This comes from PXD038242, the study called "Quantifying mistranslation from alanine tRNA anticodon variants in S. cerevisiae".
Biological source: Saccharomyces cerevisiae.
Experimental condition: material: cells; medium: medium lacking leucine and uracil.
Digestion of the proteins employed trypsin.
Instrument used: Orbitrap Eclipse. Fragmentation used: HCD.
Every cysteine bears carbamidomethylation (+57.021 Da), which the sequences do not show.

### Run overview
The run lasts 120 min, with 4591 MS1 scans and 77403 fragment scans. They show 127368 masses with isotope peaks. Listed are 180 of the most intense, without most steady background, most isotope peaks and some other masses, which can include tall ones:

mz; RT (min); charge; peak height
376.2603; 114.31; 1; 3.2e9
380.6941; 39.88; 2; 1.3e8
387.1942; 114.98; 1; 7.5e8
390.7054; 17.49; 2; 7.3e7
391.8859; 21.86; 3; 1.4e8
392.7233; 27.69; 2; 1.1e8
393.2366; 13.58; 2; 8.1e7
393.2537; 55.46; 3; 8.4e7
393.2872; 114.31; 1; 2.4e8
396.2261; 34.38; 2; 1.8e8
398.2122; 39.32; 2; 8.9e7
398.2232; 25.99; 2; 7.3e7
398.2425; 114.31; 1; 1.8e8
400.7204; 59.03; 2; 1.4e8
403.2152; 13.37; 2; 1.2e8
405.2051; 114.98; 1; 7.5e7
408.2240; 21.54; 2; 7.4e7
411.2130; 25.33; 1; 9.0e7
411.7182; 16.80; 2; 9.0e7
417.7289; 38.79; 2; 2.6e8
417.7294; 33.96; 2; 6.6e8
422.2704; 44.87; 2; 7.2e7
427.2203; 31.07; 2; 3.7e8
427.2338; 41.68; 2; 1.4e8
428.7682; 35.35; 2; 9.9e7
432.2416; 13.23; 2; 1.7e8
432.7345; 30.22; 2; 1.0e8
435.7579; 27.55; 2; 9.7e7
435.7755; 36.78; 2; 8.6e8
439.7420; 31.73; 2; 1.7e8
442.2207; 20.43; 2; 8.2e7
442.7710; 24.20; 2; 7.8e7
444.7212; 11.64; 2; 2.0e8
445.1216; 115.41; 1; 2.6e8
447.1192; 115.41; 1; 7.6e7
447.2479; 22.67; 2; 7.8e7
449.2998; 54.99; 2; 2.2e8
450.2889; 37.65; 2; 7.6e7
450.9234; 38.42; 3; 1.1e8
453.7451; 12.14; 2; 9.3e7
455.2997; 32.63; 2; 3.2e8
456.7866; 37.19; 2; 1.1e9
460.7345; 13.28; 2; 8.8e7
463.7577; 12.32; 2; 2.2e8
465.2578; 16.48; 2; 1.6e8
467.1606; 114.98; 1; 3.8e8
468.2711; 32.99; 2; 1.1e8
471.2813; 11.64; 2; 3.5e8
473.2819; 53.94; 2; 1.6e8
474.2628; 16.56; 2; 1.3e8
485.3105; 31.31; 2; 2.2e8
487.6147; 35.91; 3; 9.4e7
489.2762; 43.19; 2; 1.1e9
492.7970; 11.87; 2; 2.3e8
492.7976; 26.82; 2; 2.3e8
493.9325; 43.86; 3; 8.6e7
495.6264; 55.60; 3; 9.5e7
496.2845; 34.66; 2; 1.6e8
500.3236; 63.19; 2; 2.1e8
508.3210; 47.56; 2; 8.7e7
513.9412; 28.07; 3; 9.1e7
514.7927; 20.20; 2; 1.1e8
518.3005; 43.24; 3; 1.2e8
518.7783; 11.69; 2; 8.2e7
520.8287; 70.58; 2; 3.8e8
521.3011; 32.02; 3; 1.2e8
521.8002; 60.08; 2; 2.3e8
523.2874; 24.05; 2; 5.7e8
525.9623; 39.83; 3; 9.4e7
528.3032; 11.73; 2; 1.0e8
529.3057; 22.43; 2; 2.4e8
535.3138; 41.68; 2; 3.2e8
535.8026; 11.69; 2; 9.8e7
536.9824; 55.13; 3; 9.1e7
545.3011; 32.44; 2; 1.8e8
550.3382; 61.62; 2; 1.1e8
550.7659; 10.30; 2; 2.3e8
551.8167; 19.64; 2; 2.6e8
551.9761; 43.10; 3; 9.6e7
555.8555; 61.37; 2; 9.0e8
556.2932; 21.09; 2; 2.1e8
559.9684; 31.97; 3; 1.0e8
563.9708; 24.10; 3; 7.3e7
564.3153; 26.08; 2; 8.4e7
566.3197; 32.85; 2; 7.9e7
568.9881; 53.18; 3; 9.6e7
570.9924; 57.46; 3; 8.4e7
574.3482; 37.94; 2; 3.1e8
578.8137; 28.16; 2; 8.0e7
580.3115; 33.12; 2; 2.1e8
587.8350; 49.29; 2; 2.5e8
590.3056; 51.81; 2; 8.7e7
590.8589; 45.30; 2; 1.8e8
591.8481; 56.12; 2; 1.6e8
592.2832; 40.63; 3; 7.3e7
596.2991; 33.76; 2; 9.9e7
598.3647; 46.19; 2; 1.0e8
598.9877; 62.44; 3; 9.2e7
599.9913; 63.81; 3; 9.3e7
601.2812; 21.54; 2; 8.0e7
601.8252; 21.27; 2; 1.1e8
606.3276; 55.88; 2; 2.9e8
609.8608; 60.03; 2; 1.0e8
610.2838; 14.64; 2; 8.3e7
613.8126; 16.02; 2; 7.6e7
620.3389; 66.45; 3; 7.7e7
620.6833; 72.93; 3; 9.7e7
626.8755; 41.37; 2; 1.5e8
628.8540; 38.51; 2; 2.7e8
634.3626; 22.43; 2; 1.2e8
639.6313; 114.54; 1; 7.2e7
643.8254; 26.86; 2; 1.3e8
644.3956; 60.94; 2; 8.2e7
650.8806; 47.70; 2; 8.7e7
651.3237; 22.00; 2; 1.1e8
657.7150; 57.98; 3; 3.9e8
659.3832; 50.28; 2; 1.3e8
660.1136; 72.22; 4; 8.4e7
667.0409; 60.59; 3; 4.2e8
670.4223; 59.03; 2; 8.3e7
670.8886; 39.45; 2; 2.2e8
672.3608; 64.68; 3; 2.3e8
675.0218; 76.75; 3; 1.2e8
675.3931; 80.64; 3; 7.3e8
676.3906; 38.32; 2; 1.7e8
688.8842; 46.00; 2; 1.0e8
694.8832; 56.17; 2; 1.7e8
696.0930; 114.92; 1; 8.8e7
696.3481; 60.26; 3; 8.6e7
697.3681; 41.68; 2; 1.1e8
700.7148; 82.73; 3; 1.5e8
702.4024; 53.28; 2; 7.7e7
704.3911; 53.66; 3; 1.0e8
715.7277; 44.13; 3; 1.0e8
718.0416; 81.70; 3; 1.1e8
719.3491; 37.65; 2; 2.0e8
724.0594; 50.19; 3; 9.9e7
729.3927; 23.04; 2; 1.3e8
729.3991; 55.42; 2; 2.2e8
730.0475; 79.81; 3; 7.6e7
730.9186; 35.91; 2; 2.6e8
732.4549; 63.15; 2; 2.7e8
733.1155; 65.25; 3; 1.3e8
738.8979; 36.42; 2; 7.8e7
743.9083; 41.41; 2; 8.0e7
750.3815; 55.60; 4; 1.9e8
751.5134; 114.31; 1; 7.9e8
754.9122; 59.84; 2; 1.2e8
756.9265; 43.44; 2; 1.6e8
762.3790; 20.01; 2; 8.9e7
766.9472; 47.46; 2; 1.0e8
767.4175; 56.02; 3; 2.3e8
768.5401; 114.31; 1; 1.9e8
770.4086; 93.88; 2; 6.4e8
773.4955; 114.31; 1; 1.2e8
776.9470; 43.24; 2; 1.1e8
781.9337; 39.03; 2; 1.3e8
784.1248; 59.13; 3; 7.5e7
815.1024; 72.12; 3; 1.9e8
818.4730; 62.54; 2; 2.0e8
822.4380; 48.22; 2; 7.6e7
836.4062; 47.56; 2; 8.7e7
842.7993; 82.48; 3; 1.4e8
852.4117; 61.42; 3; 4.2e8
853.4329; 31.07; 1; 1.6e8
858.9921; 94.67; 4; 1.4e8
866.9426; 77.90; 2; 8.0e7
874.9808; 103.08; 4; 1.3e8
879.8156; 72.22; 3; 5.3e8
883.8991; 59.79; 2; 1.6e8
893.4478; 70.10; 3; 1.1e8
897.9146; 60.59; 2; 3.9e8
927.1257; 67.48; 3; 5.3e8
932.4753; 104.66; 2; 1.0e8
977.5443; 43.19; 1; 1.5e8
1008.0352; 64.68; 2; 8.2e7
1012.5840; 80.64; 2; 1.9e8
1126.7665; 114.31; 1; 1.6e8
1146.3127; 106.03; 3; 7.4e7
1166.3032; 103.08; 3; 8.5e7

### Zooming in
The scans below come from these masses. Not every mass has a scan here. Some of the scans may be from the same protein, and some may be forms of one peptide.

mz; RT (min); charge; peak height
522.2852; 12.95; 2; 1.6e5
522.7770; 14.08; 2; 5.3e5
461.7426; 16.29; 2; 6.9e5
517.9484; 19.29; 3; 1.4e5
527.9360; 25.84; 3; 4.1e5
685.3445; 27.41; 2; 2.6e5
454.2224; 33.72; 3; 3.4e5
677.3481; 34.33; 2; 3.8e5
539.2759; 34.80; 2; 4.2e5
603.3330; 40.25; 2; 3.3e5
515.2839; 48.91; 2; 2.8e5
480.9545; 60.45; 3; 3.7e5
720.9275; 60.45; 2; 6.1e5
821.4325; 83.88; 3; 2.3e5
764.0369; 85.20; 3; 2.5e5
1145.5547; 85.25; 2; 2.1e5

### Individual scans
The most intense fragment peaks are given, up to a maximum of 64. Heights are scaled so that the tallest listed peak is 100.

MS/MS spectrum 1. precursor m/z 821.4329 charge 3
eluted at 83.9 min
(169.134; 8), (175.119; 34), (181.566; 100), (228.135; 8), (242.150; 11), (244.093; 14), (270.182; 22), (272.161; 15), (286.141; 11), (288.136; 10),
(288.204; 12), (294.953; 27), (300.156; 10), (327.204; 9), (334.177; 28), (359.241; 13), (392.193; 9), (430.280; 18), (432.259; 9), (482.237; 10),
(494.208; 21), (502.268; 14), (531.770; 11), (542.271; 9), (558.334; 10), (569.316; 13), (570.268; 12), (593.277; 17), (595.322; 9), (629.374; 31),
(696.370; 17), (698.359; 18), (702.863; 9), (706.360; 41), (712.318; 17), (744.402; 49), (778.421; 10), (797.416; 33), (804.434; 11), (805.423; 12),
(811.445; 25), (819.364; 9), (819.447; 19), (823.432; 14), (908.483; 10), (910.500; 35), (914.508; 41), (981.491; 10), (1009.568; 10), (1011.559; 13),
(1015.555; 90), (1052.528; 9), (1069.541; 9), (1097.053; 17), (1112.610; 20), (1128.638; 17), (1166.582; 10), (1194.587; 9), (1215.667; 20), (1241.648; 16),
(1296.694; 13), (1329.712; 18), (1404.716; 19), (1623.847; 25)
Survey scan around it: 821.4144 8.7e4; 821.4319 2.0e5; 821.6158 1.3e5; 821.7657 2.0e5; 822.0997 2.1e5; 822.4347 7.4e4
Proposed sequence: YK(ac)CVIINEANSLTK(ac)DAQAALR (prob. 0.90)
Peak annotations: 175.119 y1, 228.135 internal IN, 244.093 internal NE, 272.161 internal TK(ac), 286.141 internal K(ac)D, 288.136 b4-H2O^2+, 288.204 y2, 334.177 b2, 359.241 y3, 430.280 y4, 494.208 b3, 531.770 b8^2+, 558.334 y5, 593.277 b4, 629.374 y6, 706.360 b5, 744.402 y7, 819.447 b6, 914.508 y8, 1015.555 y9, 1052.528 b18^2+, 1128.638 y10, 1215.667 y11, 1329.712 y12

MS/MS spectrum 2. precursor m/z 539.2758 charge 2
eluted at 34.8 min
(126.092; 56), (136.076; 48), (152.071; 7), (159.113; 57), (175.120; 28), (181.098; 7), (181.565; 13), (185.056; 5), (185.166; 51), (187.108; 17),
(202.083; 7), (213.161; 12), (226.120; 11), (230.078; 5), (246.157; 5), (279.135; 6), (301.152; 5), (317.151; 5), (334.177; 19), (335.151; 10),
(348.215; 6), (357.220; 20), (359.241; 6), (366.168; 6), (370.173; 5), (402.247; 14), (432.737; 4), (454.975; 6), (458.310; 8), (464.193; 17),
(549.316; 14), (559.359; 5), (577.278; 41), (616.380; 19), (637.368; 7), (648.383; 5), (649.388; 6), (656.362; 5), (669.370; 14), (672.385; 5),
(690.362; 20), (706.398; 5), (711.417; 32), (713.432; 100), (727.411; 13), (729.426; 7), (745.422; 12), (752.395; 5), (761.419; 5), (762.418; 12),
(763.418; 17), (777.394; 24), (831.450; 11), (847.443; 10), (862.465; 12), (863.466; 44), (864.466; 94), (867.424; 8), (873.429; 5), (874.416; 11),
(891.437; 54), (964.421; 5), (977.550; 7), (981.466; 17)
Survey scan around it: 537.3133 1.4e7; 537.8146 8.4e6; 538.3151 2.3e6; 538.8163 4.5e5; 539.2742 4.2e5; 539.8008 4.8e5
Proposed sequence: SVNSLIECR (prob. 0.99)
Peak annotations: 159.113 a2, 175.120 y1, 187.108 b2, 301.152 b3, 335.151 y2, 370.173 b4-H2O, 464.193 y3, 577.278 y4, 690.362 y5, 777.394 y6, 873.429 y7-H2O, 874.416 y7-NH3, 891.437 y7

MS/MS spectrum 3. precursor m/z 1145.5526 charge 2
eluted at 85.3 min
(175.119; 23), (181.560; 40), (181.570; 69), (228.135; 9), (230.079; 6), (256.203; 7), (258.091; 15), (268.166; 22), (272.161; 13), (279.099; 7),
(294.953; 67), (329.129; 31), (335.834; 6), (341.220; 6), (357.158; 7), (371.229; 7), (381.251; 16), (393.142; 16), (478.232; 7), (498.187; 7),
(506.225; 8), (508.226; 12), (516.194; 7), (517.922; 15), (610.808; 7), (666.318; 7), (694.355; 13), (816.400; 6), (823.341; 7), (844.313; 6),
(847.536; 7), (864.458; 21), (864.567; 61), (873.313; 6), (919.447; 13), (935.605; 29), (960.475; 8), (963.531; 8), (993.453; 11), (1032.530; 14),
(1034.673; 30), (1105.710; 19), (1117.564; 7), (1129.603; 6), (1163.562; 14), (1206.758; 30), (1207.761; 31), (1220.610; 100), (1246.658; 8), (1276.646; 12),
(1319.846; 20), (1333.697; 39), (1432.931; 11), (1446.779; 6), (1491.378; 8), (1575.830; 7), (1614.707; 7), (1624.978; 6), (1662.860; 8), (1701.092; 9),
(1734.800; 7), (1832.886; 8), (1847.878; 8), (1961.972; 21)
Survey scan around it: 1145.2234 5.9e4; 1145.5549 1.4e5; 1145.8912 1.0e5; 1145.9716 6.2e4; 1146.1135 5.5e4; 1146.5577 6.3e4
Proposed sequence: CPAPSDSEISTILSDVVTNER (prob. 0.99)
Peak annotations: 175.119 y1, 258.091 b2, 329.129 b3, 844.313 b8, 919.447 y8, 1032.530 y9, 1246.658 y11, 1333.697 y12, 1446.779 y13, 1575.830 y14, 1662.860 y15, 1847.878 y17-NH3, 1961.972 y18

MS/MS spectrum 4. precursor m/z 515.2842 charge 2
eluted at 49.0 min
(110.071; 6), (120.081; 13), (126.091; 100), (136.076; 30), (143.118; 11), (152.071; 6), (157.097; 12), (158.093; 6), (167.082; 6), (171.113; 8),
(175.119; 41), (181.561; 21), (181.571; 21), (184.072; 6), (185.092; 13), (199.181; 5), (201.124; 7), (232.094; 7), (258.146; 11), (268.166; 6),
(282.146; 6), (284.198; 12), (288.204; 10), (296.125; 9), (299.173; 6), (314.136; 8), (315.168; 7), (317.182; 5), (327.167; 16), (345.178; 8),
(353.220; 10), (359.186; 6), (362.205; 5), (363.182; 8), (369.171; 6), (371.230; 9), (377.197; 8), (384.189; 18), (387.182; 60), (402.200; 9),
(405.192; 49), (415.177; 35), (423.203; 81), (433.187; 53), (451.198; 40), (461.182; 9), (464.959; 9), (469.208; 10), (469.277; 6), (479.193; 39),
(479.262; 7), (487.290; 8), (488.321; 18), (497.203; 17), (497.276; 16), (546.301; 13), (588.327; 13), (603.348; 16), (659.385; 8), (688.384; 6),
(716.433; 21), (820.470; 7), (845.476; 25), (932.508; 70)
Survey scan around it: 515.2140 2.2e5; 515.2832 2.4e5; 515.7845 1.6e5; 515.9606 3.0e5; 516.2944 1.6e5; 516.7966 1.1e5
Proposed sequence: PSELDSIIR (prob. 0.99)
Peak annotations: 157.097 a2, 158.093 y1-NH3, 167.082 b2-H2O, 175.119 y1, 185.092 b2, 288.204 y2, 296.125 b3-H2O, 314.136 b3, 488.321 y4, 603.348 y5, 716.433 y6, 845.476 y7, 932.508 y8

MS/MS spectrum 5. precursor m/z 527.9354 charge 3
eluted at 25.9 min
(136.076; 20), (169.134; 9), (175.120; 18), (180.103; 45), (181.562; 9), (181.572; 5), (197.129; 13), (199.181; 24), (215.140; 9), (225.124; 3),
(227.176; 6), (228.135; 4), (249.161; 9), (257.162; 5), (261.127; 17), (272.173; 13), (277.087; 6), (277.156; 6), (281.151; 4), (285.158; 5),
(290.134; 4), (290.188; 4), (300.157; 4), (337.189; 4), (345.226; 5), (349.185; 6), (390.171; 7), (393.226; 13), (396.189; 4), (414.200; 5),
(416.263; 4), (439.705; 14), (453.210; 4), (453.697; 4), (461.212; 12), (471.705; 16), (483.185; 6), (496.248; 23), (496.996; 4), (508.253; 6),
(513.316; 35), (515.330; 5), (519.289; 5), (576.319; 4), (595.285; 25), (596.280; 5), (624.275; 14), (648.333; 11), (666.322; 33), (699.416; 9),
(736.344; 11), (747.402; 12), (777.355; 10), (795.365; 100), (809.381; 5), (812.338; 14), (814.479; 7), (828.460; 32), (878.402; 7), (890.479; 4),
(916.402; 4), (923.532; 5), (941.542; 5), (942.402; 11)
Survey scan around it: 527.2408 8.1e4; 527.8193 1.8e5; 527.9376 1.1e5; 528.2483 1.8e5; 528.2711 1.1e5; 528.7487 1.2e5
Proposed sequence: TDEHIDSTK(ac)PLQR (prob. 0.55)
Peak annotations: 175.120 y1, 257.162 y4^2+, 416.263 y3, 483.185 b4, 513.316 y4
Another precursor seems to contribute: LM(ox)EASDAFR, charge 2, m/z 528.25; its peaks: 261.127 b2, 390.171 b3, 393.226 y3, 508.253 y4, 595.285 y5, 666.322 y6, 795.365 y7, 942.402 y8

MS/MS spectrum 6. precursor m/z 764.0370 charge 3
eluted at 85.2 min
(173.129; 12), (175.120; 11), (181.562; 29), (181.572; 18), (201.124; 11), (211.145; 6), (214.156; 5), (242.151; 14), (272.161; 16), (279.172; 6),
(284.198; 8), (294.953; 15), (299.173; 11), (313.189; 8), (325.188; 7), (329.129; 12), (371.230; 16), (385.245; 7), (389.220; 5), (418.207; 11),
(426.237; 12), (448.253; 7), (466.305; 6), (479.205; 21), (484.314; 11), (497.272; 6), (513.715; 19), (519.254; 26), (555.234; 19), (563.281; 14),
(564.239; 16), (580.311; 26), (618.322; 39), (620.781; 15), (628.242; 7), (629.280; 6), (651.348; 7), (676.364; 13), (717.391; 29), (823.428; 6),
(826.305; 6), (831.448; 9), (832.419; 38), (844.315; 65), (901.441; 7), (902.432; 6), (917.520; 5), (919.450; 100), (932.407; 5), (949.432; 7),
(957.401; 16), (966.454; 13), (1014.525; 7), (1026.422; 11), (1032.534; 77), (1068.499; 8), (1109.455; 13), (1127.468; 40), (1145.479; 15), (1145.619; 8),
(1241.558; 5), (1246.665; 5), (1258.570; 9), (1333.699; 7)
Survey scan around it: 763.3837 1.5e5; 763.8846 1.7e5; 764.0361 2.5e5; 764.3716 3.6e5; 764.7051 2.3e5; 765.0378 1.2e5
The same neutral mass as scan 3, at another charge and at about the same time. Recurring here: scan 3's b3, b8, y1, y8, y9, y11 and y12.
Proposed sequence: CPAPSDSEISTILSDVVTNER (prob. 0.99)
Peak annotations: 173.129 internal IS-CO, 175.120 y1, 201.124 internal IS, 329.129 b3, 418.207 y3, 519.254 y4, 618.322 y5, 628.242 b6, 629.280 internal PSDSEI, 717.391 y6, 823.428 y15-NH3^2+, 826.305 b8-H2O, 832.419 y7, 844.315 b8, 901.441 y8-H2O, 902.432 y8-NH3, 919.450 y8, 957.401 b9, 1014.525 y9-H2O, 1026.422 b10-H2O, 1032.534 y9, 1127.468 b11-H2O, 1145.479 b11, 1145.619 y10, 1246.665 y11, 1258.570 b12, 1333.699 y12

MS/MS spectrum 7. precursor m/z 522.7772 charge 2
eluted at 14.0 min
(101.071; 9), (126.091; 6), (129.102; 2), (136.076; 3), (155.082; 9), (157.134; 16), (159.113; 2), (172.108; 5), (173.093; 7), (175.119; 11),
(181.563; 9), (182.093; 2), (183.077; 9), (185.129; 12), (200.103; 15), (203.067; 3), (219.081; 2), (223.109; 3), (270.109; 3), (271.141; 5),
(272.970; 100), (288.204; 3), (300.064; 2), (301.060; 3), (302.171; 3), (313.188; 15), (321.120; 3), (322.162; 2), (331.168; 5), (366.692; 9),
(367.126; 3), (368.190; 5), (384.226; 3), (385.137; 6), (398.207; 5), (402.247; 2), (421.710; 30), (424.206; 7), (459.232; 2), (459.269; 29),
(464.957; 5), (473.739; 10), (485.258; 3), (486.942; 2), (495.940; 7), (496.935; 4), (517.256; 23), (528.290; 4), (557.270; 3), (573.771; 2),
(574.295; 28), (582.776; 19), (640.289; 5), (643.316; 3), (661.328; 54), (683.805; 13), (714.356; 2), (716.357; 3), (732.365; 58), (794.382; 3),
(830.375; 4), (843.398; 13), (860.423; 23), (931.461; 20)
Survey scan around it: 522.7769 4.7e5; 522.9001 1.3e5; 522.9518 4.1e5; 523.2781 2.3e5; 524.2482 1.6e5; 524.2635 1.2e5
Proposed sequence: IAQASN(deam)GNLR (prob. 0.99)
Peak annotations: 101.071 imm. Q, 157.134 a2, 172.108 internal AQ-CO, 175.119 y1, 185.129 b2, 200.103 internal AQ, 203.067 internal SN(deam), 271.141 internal AQA, 288.204 y2, 313.188 b3, 322.162 y6-H2O^2+, 331.168 y6^2+, 384.226 b4, 402.247 y3, 421.710 y8-H2O^2+, 459.269 y4, 557.270 y5-NH3, 574.295 y5, 661.328 y6, 714.356 y7-H2O, 732.365 y7, 843.398 y8-NH3, 860.423 y8, 931.461 y9

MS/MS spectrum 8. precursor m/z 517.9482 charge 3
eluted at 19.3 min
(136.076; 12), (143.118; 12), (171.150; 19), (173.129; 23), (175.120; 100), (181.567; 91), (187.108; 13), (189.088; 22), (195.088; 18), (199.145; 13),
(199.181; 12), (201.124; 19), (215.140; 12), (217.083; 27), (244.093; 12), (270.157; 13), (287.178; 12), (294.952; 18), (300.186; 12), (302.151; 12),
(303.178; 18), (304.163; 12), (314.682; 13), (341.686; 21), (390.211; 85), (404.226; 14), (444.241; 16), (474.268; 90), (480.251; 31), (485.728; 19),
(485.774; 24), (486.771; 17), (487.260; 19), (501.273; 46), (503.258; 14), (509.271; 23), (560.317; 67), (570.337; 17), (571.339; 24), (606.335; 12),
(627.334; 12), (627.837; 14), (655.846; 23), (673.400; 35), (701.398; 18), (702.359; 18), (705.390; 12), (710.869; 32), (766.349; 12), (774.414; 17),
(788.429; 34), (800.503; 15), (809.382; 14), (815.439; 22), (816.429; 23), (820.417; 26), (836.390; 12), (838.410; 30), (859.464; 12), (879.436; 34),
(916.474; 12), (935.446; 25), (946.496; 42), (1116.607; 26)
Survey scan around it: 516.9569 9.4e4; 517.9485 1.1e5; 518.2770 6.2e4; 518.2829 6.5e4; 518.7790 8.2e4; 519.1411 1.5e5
Proposed sequence: IQGHK(ac)SADLK(ac)SQR (prob. 0.90)
Peak annotations: 143.118 imm. K(ac), 175.120 y1, 303.178 y2, 390.211 y3, 480.251 y12^3+, 560.317 y4, 606.335 b5, 627.334 y10^2+, 627.837 y10^2+ isotope, 655.846 y11^2+, 673.400 y5, 710.869 y12-H2O^2+, 788.429 y6, 859.464 y7, 879.436 b8, 946.496 y8, 1116.607 y9

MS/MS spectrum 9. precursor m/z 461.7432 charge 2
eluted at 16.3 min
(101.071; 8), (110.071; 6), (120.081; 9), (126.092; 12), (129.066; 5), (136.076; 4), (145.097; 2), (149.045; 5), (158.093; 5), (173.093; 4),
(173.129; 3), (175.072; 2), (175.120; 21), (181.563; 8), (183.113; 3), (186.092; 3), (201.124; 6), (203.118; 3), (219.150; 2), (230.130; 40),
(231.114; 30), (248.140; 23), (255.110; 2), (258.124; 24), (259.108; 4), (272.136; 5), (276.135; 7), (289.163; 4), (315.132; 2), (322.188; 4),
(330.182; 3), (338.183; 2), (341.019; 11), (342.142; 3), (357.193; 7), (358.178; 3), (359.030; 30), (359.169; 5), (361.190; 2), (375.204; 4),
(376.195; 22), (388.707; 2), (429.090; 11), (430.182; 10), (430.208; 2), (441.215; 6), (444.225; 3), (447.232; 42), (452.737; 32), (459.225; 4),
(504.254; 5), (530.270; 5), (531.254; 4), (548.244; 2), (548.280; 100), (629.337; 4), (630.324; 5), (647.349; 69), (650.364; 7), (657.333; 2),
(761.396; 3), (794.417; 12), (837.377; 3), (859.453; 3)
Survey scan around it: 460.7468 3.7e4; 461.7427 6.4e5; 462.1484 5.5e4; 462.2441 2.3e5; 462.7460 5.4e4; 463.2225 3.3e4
Proposed sequence: QFVTASNR (prob. 0.99)
Peak annotations: 101.071 a1, 120.081 imm. F, 145.097 internal TA-CO, 158.093 y1-NH3, 173.093 internal TA, 173.129 internal VT-CO, 175.120 y1, 183.113 internal VT-H2O, 201.124 internal VT, 248.140 a2, 258.124 b2-H2O, 259.108 b2-NH3, 272.136 y2-NH3, 276.135 b2, 289.163 y2, 357.193 b3-H2O, 358.178 b3-NH3, 359.169 y3-NH3, 375.204 b3, 376.195 y3, 388.707 y7-H2O^2+, 430.208 y4-NH3, 447.232 y4, 452.737 parent-H2O^2+, 459.225 b4-NH3, 531.254 y5-NH3, 548.280 y5, 629.337 y6-H2O, 630.324 y6-NH3, 647.349 y6, 794.417 y7

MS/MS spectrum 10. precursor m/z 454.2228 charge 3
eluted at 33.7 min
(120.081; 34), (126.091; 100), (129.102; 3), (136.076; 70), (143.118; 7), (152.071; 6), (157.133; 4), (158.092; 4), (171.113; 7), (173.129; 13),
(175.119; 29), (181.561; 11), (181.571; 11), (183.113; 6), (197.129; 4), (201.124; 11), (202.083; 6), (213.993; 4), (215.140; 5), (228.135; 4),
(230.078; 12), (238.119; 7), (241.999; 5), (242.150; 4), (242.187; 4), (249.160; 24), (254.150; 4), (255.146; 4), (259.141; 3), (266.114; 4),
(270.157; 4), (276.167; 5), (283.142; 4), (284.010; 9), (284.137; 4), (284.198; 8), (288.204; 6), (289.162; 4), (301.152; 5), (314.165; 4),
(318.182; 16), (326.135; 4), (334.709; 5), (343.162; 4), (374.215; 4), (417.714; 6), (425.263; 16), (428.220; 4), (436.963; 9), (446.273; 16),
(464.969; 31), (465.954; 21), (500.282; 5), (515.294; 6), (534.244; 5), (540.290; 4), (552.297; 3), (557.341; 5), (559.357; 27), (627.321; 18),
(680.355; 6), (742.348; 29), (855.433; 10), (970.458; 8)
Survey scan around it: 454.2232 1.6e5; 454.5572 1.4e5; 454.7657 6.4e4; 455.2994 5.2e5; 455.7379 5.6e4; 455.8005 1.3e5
Proposed sequence: YLNDLDSDHIR (prob. 0.99)
Peak annotations: 136.076 imm. Y, 158.092 y1-NH3, 175.119 y1, 249.160 a2, 259.141 b2-H2O, 288.204 y2, 314.165 y5^2+, 343.162 internal LND, 425.263 y3, 428.220 y7^2+, 534.244 y9-NH3^2+, 540.290 y4, 627.321 y5, 742.348 y6, 855.433 y7, 970.458 y8

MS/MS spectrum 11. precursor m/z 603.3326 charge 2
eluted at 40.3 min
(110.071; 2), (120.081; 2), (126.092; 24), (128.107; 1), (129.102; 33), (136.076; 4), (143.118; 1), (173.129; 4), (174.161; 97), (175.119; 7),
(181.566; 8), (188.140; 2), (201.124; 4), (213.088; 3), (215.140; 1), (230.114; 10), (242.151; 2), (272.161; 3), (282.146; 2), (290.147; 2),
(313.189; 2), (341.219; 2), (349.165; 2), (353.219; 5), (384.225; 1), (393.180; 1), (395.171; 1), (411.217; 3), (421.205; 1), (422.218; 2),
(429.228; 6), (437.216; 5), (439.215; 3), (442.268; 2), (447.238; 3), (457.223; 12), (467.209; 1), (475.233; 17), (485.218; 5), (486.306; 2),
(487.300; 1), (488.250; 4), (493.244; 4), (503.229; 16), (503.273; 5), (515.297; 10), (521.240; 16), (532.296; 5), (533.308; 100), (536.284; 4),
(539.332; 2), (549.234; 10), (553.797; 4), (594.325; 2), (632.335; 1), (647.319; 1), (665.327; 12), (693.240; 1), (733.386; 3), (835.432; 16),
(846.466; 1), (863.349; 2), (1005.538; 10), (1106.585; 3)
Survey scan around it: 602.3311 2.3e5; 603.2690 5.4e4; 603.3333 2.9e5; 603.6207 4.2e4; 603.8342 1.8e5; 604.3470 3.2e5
Proposed sequence: VTK(ac)K(ac)EVFDR (prob. 0.90)
Peak annotations: 120.081 imm. F, 126.092 imm. K(ac)-NH3, 143.118 imm. K(ac), 173.129 a2, 175.119 y1, 201.124 b2, 290.147 y2, 353.219 b3-H2O, 437.216 y3, 503.273 y7^2+, 536.284 y4, 553.797 y8^2+, 594.325 parent-H2O^2+, 647.319 y5-H2O, 665.327 y5, 835.432 y6, 1005.538 y7, 1106.585 y8

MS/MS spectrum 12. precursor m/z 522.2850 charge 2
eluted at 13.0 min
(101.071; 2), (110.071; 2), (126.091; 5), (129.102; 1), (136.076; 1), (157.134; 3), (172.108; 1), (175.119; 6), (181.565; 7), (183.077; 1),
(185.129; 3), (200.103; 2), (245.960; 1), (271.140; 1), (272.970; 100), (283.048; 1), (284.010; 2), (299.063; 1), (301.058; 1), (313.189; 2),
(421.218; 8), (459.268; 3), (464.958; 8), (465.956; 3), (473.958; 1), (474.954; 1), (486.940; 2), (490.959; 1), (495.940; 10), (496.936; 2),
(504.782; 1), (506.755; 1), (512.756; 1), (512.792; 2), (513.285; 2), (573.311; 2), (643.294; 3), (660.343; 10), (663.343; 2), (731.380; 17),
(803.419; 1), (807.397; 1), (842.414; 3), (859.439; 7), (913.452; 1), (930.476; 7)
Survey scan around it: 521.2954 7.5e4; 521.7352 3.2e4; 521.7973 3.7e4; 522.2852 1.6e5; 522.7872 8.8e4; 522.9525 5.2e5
Compared with scan 7, this peptide measures about 0.98 Da lighter. The peaks in common include that scan's b2, b3, y1 and y4. Moved by the same mass: that scan's y5 to 573.311, y6 to 660.343, y7 to 731.380, y8 to 859.439, y9 to 930.476.
Proposed sequence: IAQASNGNLR (prob. 0.99)
Peak annotations: 101.071 imm. Q, 157.134 a2, 175.119 y1, 185.129 b2, 271.140 internal AQA, 313.189 b3, 421.218 y8-H2O^2+, 459.268 y4, 573.311 y5, 660.343 y6, 731.380 y7, 842.414 y8-NH3, 859.439 y8, 913.452 y9-NH3, 930.476 y9

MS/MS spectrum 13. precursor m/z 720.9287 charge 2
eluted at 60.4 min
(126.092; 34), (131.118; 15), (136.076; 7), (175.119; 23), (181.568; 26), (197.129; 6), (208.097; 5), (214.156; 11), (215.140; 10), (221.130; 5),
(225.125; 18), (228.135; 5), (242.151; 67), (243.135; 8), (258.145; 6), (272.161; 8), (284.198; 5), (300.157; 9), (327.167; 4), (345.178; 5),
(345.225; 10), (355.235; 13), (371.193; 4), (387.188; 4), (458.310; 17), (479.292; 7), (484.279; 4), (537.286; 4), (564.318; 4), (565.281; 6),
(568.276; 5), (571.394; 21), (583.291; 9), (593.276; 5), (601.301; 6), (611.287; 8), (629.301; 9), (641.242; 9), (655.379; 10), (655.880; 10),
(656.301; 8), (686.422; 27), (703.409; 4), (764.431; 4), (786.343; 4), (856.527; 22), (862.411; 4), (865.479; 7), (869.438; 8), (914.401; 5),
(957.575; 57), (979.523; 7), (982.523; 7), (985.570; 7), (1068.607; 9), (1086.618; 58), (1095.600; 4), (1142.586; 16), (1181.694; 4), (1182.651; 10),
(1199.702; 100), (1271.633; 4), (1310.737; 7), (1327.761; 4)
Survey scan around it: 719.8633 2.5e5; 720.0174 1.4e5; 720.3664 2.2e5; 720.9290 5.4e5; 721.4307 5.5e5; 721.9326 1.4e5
Proposed sequence: IQLETK(ac)DILK(ac)R (prob. 0.90)
Peak annotations: 126.092 imm. K(ac)-NH3, 175.119 y1, 214.156 a2, 215.140 internal LE-CO, 225.125 b2-NH3, 242.151 b2, 243.135 internal LE, 272.161 internal TK(ac), 284.198 internal LK(ac), 345.225 y2, 355.235 b3, 371.193 internal QLE, 387.188 internal TK(ac)D, 458.310 y3, 479.292 y7^2+, 484.279 b4, 571.394 y4, 655.379 y10-H2O^2+, 655.880 y10-H2O^2+ isotope, 686.422 y5, 856.527 y6, 957.575 y7, 1068.607 y8-H2O, 1086.618 y8, 1181.694 y9-H2O, 1199.702 y9, 1310.737 y10-NH3, 1327.761 y10

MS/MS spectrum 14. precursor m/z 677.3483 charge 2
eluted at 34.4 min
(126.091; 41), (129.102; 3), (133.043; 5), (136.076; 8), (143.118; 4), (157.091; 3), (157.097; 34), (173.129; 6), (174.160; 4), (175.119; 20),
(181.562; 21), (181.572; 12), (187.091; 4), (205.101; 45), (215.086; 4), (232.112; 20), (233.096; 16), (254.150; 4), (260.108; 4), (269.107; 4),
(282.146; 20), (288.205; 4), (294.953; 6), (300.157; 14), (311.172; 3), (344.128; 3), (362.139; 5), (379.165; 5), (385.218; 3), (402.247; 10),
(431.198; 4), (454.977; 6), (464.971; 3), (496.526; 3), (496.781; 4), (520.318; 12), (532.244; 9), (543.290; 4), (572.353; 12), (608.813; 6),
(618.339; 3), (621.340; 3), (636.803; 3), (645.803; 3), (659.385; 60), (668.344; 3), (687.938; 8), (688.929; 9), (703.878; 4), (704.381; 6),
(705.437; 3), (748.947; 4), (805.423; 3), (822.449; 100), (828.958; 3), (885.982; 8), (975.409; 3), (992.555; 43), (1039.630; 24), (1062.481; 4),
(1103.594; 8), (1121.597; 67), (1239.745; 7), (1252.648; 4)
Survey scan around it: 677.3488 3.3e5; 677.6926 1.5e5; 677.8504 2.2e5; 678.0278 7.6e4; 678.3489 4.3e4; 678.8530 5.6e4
Proposed sequence: TMEK(ac)YSK(ac)NIR (prob. 0.90)
Peak annotations: 126.091 imm. K(ac)-NH3, 136.076 imm. Y, 143.118 imm. K(ac), 175.119 y1, 205.101 a2, 215.086 b2-H2O, 233.096 b2, 282.146 internal EK(ac)-H2O, 288.205 y2, 300.157 internal EK(ac), 344.128 b3-H2O, 362.139 b3, 385.218 y3-NH3, 402.247 y3, 431.198 internal MEK(ac), 496.781 y7^2+, 532.244 b4, 572.353 y4, 659.385 y5, 668.344 parent-H2O^2+, 805.423 y6-NH3, 822.449 y6, 992.555 y7, 1103.594 y8-H2O, 1121.597 y8, 1252.648 y9

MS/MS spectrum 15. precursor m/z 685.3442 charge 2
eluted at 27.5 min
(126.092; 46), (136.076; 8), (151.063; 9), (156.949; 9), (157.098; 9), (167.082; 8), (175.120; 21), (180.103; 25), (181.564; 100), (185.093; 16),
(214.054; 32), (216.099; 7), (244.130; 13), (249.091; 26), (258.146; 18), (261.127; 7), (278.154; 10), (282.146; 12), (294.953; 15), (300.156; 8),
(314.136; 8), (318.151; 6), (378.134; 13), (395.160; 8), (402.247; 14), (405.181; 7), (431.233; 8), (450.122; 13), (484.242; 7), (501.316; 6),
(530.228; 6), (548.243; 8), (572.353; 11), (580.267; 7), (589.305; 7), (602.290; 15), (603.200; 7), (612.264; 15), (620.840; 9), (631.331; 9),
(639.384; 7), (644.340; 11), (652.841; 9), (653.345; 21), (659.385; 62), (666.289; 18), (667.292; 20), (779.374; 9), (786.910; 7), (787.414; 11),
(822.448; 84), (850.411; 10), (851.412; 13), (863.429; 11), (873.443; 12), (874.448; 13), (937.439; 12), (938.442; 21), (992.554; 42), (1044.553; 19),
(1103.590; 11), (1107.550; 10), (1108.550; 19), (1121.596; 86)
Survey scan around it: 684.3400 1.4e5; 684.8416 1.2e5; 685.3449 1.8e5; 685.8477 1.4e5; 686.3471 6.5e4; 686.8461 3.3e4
Compared with scan 14, the neutral mass is about 15.99 Da heavier. Shared peaks include scan 14's y1, y3, y4, y5, y6, y7 and y8. Moved by the same mass: that scan's b2 to 249.091, b3 to 378.134, b4 to 548.243.
Proposed sequence: TM(ox)EK(ac)YSK(ac)NIR (prob. 0.90)
Peak annotations: 126.092 imm. K(ac)-NH3, 136.076 imm. Y, 175.120 y1, 185.093 b2-CH4SO, 249.091 b2, 314.136 b3-CH4SO, 378.134 b3, 402.247 y3, 484.242 b4-CH4SO, 530.228 b4-H2O, 548.243 b4, 572.353 y4, 653.345 parent-CH4SO^2+, 659.385 y5, 822.448 y6, 992.554 y7, 1103.590 y8-H2O, 1121.596 y8

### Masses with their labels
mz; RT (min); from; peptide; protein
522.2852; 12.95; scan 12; IAQASNGNLR; RFC5
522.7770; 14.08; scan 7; IAQASN(deam)GNLR; RFC5
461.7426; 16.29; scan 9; QFVTASNR; RFC5
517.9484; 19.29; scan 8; IQGHK(ac)SADLK(ac)SQR; HIR3
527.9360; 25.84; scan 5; TDEHIDSTK(ac)PLQR (uncertain); HIR3, if the peptide is right
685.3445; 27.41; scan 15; TM(ox)EK(ac)YSK(ac)NIR; RFC5
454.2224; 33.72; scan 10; YLNDLDSDHIR; HIR3
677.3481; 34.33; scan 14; TMEK(ac)YSK(ac)NIR; RFC5
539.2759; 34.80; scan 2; SVNSLIECR; RFC5
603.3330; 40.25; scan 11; VTK(ac)K(ac)EVFDR; HIR3
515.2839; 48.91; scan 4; PSELDSIIR; HIR3
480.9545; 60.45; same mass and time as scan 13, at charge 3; IQLETK(ac)DILK(ac)R; RFC5
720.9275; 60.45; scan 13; IQLETK(ac)DILK(ac)R; RFC5
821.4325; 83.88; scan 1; YK(ac)CVIINEANSLTK(ac)DAQAALR; RFC5
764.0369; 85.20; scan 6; CPAPSDSEISTILSDVVTNER; RFC5
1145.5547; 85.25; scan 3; CPAPSDSEISTILSDVVTNER; RFC5

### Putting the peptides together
- Scans 1, 2, 3, 6, 7, 9, 12, 13, 14 and 15: 7 peptides of Replication factor C subunit 5 (RFC5, P38251). These scans cover residues 74-81, 135-155, 157-166, 190-231 and 275-283 of its 354 residues.
- Scans 4, 8, 10 and 11: 4 peptides of Histone transcription regulator 3 (HIR3, P47171). These scans cover residues 479-489, 588-600, 1106-1114 and 1631-1639 of its 1648 residues. Scan 5 may belong here too.